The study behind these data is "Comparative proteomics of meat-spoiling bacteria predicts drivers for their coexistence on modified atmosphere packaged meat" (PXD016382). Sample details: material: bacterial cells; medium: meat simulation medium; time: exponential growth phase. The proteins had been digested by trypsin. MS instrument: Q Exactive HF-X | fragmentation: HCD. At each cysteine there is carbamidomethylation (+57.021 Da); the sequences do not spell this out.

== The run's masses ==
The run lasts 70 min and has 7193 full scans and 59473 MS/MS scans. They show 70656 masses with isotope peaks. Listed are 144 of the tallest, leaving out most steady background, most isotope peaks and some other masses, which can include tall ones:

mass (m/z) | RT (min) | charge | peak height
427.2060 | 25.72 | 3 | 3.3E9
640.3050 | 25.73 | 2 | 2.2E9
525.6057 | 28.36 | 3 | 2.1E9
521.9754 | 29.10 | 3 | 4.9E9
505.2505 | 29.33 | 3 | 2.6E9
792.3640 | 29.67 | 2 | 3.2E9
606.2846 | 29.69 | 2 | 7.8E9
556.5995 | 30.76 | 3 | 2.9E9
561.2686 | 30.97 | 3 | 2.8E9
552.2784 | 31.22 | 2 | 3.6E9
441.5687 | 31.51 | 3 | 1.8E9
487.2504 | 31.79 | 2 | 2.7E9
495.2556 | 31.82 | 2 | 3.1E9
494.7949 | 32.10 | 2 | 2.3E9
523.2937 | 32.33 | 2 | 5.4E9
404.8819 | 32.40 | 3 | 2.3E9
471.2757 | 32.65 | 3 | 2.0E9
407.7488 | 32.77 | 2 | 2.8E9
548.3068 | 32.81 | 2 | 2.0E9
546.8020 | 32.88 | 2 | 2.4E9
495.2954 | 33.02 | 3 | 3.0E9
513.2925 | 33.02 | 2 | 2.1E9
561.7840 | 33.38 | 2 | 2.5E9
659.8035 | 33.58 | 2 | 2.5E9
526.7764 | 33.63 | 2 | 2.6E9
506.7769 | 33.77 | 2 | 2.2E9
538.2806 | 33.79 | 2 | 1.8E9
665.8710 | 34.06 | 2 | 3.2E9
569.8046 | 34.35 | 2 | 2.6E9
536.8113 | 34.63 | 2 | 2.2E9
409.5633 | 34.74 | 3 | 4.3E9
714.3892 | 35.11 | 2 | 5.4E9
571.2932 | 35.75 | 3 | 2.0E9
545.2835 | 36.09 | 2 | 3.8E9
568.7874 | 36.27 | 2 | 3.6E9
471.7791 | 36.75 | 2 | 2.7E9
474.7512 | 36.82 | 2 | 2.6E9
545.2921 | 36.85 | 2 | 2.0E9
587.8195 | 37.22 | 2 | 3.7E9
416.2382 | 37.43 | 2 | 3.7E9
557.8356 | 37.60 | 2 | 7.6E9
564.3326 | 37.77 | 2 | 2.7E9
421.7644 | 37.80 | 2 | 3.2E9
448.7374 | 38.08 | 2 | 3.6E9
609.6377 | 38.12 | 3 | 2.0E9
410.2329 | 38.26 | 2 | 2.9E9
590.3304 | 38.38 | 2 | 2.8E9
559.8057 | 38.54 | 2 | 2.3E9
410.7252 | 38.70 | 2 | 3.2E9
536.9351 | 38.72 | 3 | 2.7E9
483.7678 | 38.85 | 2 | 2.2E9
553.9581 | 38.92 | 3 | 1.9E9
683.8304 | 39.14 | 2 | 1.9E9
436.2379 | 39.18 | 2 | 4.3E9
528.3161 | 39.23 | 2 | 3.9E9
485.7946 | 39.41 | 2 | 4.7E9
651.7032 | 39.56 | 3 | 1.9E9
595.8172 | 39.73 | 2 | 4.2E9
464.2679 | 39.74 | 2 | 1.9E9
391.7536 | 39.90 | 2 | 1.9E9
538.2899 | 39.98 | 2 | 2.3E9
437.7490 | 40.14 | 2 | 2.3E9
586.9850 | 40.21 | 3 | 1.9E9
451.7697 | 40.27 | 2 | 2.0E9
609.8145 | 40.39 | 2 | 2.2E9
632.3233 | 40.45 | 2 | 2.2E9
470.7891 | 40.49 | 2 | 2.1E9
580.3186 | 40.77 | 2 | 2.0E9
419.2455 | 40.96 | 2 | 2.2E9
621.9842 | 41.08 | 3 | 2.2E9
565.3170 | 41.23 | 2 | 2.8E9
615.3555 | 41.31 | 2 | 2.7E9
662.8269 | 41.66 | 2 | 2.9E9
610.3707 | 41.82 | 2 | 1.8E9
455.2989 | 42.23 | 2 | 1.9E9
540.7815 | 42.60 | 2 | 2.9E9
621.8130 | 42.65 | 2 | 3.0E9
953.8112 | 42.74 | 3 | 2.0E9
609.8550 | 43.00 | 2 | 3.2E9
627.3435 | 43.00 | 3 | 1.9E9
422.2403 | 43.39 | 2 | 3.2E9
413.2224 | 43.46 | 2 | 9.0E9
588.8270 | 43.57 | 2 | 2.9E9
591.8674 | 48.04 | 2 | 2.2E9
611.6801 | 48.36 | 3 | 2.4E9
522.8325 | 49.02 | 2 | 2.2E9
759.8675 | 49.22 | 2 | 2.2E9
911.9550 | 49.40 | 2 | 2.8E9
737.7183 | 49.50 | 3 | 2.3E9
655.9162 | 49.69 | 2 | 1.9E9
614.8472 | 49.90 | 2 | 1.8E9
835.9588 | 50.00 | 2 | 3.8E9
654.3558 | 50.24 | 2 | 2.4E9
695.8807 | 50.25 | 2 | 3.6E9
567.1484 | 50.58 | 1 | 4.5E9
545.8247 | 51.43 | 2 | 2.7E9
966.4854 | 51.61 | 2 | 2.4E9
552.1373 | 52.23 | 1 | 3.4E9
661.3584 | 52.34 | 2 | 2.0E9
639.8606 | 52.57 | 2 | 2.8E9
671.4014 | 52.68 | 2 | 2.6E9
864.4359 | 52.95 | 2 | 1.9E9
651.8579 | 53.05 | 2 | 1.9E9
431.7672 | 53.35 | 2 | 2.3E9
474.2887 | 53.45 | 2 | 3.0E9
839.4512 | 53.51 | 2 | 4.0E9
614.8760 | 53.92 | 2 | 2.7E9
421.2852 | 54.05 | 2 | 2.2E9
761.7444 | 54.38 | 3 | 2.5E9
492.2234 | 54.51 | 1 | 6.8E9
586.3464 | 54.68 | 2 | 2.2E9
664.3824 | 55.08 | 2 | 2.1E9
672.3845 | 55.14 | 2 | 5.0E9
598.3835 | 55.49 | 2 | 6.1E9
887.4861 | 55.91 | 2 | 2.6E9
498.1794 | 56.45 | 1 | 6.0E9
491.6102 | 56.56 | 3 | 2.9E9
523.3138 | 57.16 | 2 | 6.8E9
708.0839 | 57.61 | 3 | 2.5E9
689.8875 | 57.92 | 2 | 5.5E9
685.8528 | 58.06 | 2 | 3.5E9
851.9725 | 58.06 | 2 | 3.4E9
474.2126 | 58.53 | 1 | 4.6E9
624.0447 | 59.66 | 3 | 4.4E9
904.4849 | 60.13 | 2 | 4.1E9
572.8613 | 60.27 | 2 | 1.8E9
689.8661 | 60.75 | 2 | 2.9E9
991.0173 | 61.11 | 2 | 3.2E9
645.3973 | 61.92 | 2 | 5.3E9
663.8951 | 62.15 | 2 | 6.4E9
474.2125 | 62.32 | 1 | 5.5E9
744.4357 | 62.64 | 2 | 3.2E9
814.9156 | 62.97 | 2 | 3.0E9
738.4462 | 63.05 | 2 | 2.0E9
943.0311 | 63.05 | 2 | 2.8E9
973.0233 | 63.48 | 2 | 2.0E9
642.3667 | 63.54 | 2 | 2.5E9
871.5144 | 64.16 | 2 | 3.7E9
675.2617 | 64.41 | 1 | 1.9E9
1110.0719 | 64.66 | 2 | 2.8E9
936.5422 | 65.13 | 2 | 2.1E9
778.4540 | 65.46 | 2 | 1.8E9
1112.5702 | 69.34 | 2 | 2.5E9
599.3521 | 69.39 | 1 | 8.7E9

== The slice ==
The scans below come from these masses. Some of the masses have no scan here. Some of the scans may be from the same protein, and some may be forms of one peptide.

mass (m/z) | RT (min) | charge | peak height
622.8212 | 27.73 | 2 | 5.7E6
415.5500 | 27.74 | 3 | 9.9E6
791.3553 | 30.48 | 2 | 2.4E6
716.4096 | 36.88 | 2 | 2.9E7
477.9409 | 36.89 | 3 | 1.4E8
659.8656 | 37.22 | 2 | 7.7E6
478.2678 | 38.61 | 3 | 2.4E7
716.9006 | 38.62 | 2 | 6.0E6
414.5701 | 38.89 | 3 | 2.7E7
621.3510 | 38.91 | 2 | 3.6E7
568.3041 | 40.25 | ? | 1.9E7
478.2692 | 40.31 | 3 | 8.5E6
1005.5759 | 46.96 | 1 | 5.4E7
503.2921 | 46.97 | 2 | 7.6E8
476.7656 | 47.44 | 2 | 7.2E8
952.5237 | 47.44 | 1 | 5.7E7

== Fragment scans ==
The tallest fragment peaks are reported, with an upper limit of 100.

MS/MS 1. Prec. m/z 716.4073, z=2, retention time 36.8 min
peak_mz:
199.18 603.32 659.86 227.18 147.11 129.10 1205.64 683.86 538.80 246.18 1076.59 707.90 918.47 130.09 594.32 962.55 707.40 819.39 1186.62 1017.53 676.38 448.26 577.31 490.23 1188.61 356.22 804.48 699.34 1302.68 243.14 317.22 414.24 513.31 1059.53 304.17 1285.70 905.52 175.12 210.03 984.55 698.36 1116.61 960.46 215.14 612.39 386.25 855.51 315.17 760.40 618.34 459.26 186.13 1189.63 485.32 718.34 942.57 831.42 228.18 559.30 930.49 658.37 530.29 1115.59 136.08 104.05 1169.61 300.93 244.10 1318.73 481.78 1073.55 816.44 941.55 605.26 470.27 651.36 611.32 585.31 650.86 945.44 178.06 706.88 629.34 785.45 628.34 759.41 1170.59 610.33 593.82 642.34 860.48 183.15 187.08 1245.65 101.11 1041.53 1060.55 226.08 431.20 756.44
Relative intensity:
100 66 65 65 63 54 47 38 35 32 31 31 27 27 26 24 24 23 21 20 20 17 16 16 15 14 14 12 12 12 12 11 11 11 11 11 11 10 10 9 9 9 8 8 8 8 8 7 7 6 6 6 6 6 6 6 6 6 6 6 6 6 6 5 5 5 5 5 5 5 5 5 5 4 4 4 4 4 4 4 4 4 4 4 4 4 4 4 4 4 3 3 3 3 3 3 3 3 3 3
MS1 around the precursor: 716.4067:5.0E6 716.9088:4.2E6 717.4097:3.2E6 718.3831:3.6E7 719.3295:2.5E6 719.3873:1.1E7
Labelled peaks:
a2 199.18
y11++ 603.32
y12++ 659.86
b2 227.18
y1 147.11
y1-H2O 129.10
y11 1205.64
y10++ 538.80
y2 246.18
y10 1076.59
parent-NH3++ 707.90
y1-NH3 130.09
y11-H2O++ 594.32
y9 962.55
parent-H2O++ 707.40
b11 1186.62
y6 676.38
y4 448.26
y5 577.31
y11-NH3 1188.61
b3 356.22
y7 804.48
internal-LE 243.14
y3 317.22
b12 1285.70
y8 905.52
b9 984.55
internal-LE-CO 215.14
b8 855.51
y5-H2O 559.30
y6-H2O 658.37
y10-NH3++ 530.29
b10 1115.59
imm. M 104.05
b11-NH3 1169.61
internal-EN 244.10
y12 1318.73
y9++ 481.78
b4 470.27
y12-NH3++ 651.36
b11-NH3++ 585.31
y12-H2O++ 650.86
b6 628.34
b6-H2O 610.33
b11++ 593.82
imm. K 101.11
internal-EN-H2O 226.08
internal-VEMA 431.20
b7 756.44
Peptide matches:
1. ILENGTKVEMAVK | confident

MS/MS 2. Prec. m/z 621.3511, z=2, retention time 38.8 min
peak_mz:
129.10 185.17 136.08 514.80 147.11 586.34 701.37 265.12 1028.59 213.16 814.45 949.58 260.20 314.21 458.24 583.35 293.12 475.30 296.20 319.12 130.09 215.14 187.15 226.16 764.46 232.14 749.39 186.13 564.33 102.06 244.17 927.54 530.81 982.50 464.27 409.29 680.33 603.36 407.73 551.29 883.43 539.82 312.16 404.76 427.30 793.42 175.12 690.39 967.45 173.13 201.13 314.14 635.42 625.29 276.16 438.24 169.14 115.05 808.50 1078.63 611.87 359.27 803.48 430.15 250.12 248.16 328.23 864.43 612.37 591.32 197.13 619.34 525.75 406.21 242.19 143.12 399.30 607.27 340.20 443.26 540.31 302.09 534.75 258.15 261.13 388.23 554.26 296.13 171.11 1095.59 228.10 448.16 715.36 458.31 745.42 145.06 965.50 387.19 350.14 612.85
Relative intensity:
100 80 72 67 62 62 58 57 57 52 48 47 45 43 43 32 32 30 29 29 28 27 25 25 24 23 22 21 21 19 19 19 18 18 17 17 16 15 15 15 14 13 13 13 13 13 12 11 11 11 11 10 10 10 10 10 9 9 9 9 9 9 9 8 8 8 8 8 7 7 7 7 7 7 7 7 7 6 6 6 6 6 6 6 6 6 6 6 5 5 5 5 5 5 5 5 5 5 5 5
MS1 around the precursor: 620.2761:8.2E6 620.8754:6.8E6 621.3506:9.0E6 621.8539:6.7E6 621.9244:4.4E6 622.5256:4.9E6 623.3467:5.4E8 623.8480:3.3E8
Labelled peaks:
y1-H2O 129.10
imm. Y 136.08
y1 147.11
a2 265.12
y8 949.58
y2 260.20
b2 293.12
y8++ 475.30
y1-NH3 130.09
y6 764.46
imm. E 102.06
y9-H2O++ 530.81
b8 982.50
b7 883.43
y9++ 539.82
y5 635.42
y9 1078.63
y3 359.27
y2-H2O 242.19
b5 607.27
b9 1095.59
b3 350.14
Peptide matches:
1. YEGKEYLVLK | confident
Likely interfering peptide: IVTLLDKPEGR (2+, m/z 620.87): y1 175.12, b2 213.16, y2 232.14, b3 314.21, b4 427.30, y4 458.24, y5 586.34, y6 701.37, y7 814.45, y8 927.54, y9 1028.59

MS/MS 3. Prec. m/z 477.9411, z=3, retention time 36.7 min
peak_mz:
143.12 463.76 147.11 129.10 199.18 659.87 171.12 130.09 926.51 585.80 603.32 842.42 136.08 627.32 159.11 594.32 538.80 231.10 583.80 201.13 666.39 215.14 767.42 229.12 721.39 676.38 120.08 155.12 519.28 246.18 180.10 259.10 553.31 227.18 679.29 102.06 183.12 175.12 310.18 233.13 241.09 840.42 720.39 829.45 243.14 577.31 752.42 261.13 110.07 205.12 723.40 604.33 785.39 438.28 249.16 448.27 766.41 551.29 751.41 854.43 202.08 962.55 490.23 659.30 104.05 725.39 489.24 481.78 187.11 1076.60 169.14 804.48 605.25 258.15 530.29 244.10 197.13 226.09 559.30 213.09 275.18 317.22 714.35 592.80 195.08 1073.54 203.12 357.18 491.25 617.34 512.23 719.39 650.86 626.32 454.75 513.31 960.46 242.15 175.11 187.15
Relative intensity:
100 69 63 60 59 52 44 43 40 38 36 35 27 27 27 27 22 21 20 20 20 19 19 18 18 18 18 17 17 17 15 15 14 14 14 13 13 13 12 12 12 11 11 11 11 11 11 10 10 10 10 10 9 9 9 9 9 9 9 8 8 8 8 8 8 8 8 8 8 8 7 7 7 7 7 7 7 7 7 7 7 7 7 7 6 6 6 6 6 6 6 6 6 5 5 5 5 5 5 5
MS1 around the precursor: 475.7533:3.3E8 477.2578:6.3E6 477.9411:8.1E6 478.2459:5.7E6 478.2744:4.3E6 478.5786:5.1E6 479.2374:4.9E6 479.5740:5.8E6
The same neutral mass as scan 1, at another charge and at about the same time. Shared peaks include that scan's y6, y7, y9, y9++, y10, y10++, y11++ and y12++.
Labelled peaks:
y1 147.11
y1-H2O 129.10
a2 199.18
y12++ 659.87
y1-NH3 130.09
y11++ 603.32
y3++ 159.11
y11-H2O++ 594.32
y10++ 538.80
y6 676.38
y2 246.18
b2 227.18
imm. E 102.06
y5 577.31
y4 448.27
y9 962.55
imm. M 104.05
y9++ 481.78
y10 1076.60
y7 804.48
y10-NH3++ 530.29
y5-H2O 559.30
y3 317.22
internal-LEN 357.18
y12-H2O++ 650.86
Peptide matches:
1. ILENGTKVEMAVK | confident

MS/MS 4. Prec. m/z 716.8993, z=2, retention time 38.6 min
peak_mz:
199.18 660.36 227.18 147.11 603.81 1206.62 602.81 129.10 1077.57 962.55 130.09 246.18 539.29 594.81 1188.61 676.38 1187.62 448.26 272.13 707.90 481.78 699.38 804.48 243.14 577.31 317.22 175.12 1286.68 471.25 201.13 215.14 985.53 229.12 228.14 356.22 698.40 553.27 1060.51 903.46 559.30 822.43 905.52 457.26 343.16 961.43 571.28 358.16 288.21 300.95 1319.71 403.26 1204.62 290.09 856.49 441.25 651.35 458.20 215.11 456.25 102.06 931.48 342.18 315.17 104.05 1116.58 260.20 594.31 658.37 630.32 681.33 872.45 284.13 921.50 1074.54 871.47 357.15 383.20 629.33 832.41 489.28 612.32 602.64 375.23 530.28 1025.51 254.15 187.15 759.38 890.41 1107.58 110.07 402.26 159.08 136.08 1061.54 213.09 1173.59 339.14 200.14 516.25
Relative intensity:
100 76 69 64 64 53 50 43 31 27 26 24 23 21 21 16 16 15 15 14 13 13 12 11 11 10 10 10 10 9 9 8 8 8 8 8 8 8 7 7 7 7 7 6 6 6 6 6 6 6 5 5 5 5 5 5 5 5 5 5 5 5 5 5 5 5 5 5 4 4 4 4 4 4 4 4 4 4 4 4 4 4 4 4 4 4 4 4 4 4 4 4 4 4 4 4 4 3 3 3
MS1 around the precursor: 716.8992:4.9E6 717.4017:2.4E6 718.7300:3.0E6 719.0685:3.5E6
Against scan 3, this peptide measures about 0.98 Da heavier. Shared peaks include that scan's y2, y3, y4, y5, y6, y7, y9 and y9++. Moved by the same mass, divided by the ion's charge: that scan's y10 to 1077.57, y10++ to 539.29, y11++ to 603.81, y12++ to 660.36.
Labelled peaks:
a2 199.18
y12++ 660.36
b2 227.18
y1 147.11
y11++ 603.81
y11 1206.62
y1-H2O 129.10
y10 1077.57
y9 962.55
y1-NH3 130.09
y2 246.18
y10++ 539.29
y11-H2O++ 594.81
y11-H2O 1188.61
y6 676.38
b11 1187.62
y4 448.26
parent-H2O++ 707.90
y9++ 481.78
y7 804.48
internal-LE 243.14
y5 577.31
y3 317.22
b12 1286.68
b4 471.25
internal-VE-CO 201.13
internal-LE-CO 215.14
b9 985.53
internal-VE 229.12
b3 356.22
y5-H2O 559.30
y8 905.52
internal-LEN[Deamidated] 358.16
y12 1319.71
b8 856.49
y12-H2O++ 651.35
imm. E 102.06
imm. M 104.05
b10 1116.58
b11++ 594.31
y6-H2O 658.37
y10-H2O++ 530.28
internal-GT 159.08
Peptide matches:
1. ILEN[Deamidated]GTKVEMAVK | confident

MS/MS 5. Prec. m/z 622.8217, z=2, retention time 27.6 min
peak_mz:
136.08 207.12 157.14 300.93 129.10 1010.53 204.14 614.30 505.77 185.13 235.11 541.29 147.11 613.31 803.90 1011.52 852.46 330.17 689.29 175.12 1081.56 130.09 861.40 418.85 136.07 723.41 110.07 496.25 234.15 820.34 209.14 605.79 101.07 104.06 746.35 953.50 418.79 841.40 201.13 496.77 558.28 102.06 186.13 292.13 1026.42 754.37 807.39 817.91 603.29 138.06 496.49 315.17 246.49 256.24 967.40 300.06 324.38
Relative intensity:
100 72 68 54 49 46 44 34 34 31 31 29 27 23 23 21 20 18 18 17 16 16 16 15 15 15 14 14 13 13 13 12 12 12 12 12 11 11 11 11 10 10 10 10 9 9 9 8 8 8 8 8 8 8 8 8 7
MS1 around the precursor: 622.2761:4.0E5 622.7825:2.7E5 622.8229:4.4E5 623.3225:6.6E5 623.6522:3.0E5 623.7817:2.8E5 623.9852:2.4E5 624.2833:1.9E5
Labelled peaks:
imm. Y 136.08
a2 207.12
y1-H2O 129.10
y9 1010.53
y2 204.14
parent-NH3++ 614.30
y9++ 505.77
b2 235.11
y10++ 541.29
y1 147.11
y7 852.46
internal-TEV 330.17
y10 1081.56
y1-NH3 130.09
y6 723.41
y4 496.25
y8 953.50
y9-H2O++ 496.77
imm. E 102.06
y2-H2O 186.13
b3 292.13
b6-H2O 603.29
y3-H2O 315.17
Peptide matches:
1. YAGTEVKYEGK | confident

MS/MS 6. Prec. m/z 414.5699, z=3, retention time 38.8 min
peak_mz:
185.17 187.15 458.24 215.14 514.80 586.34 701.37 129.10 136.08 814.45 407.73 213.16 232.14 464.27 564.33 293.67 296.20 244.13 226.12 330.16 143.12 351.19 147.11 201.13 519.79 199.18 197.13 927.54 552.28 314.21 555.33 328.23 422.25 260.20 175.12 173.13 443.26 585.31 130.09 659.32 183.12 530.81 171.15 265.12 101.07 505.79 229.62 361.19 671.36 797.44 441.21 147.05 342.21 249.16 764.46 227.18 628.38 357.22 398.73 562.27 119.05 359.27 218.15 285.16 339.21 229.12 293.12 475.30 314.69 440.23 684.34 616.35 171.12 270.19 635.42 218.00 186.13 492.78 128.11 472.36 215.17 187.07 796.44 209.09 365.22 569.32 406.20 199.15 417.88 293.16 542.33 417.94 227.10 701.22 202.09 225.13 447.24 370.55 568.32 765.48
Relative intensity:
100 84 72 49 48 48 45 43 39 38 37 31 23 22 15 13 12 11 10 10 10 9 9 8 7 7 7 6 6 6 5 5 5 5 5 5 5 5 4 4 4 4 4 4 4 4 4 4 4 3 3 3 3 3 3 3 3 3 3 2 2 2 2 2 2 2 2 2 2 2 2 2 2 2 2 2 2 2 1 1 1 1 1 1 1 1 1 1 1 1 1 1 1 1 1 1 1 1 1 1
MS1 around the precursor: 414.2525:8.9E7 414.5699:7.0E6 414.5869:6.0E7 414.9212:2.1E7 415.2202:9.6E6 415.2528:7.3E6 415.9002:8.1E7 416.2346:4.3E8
Same neutral mass as scan 2, in a different charge state and at about the same time. Recurring here: that scan's b2, y1, y2, y3, y5, y6 and y8++.
Labelled peaks:
y1-H2O 129.10
imm. Y 136.08
y1 147.11
y2 260.20
y1-NH3 130.09
y9-H2O++ 530.81
a2 265.12
y6 764.46
y3 359.27
b2 293.12
y8++ 475.30
y5 635.42
y4 472.36
Peptide matches:
1. YEGKEYLVLK | fairly confident

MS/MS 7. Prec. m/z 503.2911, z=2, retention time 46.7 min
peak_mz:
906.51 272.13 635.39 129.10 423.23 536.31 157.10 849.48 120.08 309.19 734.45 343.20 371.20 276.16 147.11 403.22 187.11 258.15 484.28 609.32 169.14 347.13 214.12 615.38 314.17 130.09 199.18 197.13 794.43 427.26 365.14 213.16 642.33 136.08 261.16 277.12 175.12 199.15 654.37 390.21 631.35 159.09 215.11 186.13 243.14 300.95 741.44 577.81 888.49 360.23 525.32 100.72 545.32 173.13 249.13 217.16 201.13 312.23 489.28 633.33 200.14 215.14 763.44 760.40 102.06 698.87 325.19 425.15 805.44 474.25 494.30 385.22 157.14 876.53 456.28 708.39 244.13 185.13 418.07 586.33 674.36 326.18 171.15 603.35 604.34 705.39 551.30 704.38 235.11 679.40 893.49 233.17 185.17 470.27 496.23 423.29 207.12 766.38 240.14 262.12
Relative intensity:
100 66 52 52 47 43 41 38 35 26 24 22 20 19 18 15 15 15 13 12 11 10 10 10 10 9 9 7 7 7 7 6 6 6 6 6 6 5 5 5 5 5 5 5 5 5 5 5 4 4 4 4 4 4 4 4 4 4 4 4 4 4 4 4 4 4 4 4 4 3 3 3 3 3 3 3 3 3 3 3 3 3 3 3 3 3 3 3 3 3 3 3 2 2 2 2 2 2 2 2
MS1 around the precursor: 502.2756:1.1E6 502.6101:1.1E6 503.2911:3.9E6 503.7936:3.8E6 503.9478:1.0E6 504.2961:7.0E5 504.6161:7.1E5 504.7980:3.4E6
Labelled peaks:
y8 906.51
b3 272.13
y5 635.39
a2 129.10
y3 423.23
y4 536.31
b2 157.10
y7 849.48
imm. F 120.08
y6 734.45
a4 343.20
b4 371.20
y2 276.16
y1 147.11
internal-DV-CO 187.11
y2-H2O 258.15
internal-DVV 314.17
y1-NH3 130.09
internal-DVVL 427.26
internal-VL 213.16
internal-LF 261.16
internal-FE 277.12
internal-VV 199.15
internal-LFE 390.21
internal-DV 215.11
y8-H2O 888.49
internal-VLF 360.23
internal-FE-CO 249.13
internal-VVL 312.23
internal-VLFE 489.28
imm. E 102.06
a3 244.13
internal-VV-CO 171.15
internal-LF-CO 233.17
internal-VL-CO 185.17
b5 470.27
Peptide matches:
1. VGDVVLFEK | confident

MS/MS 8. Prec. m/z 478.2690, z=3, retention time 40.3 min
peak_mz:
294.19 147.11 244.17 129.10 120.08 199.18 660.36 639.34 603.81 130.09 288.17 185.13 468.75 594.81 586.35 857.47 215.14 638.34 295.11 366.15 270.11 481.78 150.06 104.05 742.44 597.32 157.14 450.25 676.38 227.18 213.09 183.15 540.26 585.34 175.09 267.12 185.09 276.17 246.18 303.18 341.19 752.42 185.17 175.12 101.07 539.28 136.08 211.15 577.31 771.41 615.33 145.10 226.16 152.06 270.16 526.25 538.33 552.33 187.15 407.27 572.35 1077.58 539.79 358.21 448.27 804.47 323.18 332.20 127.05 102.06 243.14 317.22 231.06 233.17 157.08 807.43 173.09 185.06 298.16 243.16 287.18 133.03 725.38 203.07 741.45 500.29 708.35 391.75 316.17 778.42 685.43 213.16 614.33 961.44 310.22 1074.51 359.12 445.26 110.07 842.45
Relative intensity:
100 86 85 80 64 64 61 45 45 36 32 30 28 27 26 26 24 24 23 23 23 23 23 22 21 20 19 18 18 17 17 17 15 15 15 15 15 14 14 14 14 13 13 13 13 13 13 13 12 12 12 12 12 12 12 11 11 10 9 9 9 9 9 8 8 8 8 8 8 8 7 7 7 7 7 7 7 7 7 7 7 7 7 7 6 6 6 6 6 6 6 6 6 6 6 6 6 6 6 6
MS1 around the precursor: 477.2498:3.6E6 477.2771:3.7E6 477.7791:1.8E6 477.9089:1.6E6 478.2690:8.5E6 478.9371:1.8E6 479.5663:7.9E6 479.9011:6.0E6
The same neutral mass as scan 4, in a different charge state, but 2 min later. Shared peaks include scan 4's y4, y5, y6, y7, y9++, y10, y11++ and y12++.
Labelled peaks:
y1 147.11
y1-H2O 129.10
a2 199.18
y12++ 660.36
y11++ 603.81
y1-NH3 130.09
y11-H2O++ 594.81
y9++ 481.78
imm. M 104.05
y6 676.38
b2 227.18
y2 246.18
y5 577.31
y10 1077.58
y4 448.27
y7 804.47
imm. E 102.06
y3 317.22
Peptide matches:
1. ILEN[Deamidated]GTKVEMAVK | confident

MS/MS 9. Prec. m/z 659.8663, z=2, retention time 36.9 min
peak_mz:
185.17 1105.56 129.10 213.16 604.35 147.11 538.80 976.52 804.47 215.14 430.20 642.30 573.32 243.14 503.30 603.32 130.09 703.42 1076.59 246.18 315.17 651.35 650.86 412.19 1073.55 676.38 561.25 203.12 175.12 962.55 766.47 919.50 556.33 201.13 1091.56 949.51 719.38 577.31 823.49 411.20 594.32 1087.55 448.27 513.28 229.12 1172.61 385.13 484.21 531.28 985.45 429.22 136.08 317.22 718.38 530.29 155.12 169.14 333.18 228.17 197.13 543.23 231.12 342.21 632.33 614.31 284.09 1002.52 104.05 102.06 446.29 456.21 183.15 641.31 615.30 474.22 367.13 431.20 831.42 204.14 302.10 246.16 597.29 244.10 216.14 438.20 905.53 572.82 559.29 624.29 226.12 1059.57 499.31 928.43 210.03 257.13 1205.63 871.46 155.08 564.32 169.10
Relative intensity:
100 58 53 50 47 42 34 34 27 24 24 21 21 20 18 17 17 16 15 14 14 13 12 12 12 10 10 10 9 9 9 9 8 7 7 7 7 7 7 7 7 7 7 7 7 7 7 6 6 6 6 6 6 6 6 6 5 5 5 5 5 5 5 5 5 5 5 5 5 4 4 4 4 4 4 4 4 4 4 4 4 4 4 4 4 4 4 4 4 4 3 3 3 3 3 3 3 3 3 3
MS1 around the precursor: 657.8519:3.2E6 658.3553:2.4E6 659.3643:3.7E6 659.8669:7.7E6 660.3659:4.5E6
Against scan 1, this peptide measures about 113.08 Da lighter. The peaks in common include scan 1's y6, y7, y8, y9, y10, y10++, y11 and y11++. Shifted by that mass: that scan's b3 to 243.14 (b2 here), b9 to 871.46 (b8 here), b11 to 1073.55 (b10 here), b12 to 1172.61 (b11 here).
Labelled peaks:
y1-H2O 129.10
y1 147.11
y10++ 538.80
y7 804.47
a2 215.14
b2 243.14
y11++ 603.32
y1-NH3 130.09
y10 1076.59
y2 246.18
parent-NH3++ 651.35
parent-H2O++ 650.86
b10 1073.55
y6 676.38
y9 962.55
y5 577.31
y11-H2O++ 594.32
y4 448.27
b11 1172.61
y3 317.22
y10-NH3++ 530.29
y2-H2O 228.17
imm. M 104.05
imm. E 102.06
y8 905.53
y5-H2O 559.29
y10-NH3 1059.57
y11 1205.63
b8 871.46
Peptide matches:
1. LENGTKVEMAVK | confident

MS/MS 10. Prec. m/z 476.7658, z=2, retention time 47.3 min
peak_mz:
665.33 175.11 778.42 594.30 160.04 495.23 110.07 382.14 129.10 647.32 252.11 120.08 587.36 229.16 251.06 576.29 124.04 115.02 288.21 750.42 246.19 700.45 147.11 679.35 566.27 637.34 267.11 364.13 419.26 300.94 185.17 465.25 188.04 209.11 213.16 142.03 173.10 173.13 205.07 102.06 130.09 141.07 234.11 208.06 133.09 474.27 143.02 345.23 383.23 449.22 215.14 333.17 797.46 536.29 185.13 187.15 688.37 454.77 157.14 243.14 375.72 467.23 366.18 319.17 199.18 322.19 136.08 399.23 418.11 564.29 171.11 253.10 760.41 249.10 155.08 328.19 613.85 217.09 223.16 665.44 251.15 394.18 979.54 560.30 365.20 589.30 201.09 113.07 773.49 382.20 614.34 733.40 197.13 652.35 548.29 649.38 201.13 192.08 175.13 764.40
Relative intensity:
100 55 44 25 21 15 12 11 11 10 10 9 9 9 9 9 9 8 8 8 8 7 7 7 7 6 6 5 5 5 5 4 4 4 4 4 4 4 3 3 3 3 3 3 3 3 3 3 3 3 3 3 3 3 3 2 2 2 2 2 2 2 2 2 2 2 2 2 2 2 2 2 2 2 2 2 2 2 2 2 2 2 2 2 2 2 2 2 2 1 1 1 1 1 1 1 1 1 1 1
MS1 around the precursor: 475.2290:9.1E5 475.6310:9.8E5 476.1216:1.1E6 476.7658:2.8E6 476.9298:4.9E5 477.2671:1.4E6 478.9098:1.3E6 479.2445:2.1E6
Labelled peaks:
b6 665.33
y2 175.11
b7 778.42
b5 594.30
b4 495.23
imm. H 110.07
b3 382.14
b6-H2O 647.32
b5-H2O 576.29
a7 750.42
a6 637.34
b2 267.11
b3-H2O 364.13
internal-LV-CO 185.17
internal-HDLV 465.25
internal-LV 213.16
a1 102.06
b6++ 333.17
internal-AI 185.13
internal-AI-CO 157.14
a4 467.23
internal-HDL 366.18
internal-DLVA 399.23
internal-VA 171.11
internal-HD 253.10
b7-H2O 760.41
b2-H2O 249.10
Peptide matches:
1. EHDLVAIVG | confident

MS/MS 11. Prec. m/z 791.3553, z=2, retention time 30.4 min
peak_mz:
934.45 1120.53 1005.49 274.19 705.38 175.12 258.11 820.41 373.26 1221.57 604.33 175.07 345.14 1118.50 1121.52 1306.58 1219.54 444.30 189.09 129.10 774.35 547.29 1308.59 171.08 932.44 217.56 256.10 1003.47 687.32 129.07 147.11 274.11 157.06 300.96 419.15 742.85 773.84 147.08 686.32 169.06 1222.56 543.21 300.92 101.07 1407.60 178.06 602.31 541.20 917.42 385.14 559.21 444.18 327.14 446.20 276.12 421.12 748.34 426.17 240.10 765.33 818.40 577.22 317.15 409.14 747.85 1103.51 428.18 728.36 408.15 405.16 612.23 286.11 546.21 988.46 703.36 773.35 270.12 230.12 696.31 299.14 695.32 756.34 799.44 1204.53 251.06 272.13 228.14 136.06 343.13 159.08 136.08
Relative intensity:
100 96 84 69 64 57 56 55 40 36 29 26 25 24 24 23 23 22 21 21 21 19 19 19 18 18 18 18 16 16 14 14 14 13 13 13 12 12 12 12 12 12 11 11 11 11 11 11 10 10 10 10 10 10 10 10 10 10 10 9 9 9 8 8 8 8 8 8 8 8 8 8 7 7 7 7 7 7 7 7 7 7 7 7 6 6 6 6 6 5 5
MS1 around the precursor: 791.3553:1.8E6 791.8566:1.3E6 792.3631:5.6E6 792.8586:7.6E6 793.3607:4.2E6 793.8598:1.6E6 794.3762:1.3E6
Labelled peaks: none made
Peptide matches: unidentified

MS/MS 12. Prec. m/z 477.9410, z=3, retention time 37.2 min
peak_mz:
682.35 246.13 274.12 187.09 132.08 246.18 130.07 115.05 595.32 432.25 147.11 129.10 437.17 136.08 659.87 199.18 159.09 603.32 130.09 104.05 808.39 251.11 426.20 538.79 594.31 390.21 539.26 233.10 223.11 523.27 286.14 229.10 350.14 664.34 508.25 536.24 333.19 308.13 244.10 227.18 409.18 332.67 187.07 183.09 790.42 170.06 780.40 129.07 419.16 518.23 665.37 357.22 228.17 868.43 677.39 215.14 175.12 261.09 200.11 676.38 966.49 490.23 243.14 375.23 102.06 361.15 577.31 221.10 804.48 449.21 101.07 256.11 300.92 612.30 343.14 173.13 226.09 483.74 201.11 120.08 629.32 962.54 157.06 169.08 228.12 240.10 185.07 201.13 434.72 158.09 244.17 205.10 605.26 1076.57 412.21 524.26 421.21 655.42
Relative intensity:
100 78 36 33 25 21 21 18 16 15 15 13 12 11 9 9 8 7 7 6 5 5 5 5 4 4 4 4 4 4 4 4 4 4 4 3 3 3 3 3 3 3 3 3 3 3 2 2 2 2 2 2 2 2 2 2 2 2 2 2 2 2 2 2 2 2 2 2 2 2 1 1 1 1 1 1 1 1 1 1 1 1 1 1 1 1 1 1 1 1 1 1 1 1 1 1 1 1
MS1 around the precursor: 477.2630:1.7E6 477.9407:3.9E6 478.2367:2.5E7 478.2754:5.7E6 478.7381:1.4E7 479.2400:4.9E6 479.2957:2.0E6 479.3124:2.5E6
Same precursor as scan 3 and at about the same time. Shared peaks include scan 3's y2, y5, y6, y7, y9, y10++, y11++ and y12++.
Labelled peaks:
y2 246.18
y1 147.11
y1-H2O 129.10
y12++ 659.87
a2 199.18
y11++ 603.32
y1-NH3 130.09
imm. M 104.05
y10++ 538.79
y11-H2O++ 594.31
b2 227.18
y2-H2O 228.17
y6 676.38
imm. E 102.06
y5 577.31
y7 804.48
y9 962.54
y10 1076.57
Peptide matches:
1. ILENGTKVEMAVK | fairly confident

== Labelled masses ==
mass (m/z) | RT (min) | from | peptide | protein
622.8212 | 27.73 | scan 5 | YAGTEVKYEGK | groES
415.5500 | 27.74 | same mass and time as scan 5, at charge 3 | YAGTEVKYEGK | groES
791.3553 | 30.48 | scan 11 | unlabelled | -
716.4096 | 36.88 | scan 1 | ILENGTKVEMAVK | groES
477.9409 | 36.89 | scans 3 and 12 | ILENGTKVEMAVK | groES
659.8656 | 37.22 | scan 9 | LENGTKVEMAVK | groES
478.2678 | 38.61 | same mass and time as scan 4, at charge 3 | ILEN[Deamidated]GTKVEMAVK | groES
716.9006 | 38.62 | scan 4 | ILEN[Deamidated]GTKVEMAVK | groES
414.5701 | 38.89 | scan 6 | YEGKEYLVLK | groES
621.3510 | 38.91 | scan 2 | YEGKEYLVLK | groES
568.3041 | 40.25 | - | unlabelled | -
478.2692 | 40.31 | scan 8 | ILEN[Deamidated]GTKVEMAVK | groES
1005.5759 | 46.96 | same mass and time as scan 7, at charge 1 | VGDVVLFEK | groES
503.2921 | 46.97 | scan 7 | VGDVVLFEK | groES
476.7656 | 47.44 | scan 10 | EHDLVAIVG | groES
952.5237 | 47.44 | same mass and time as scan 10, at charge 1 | EHDLVAIVG | groES

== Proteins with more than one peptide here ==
- Scans 1, 2, 3, 4, 5, 6, 7, 8, 9, 10 and 12: 6 peptides of Co-chaperonin GroES (groES, A0A2R7ZWK1). These scans cover residues 47-94 of its 94 residues.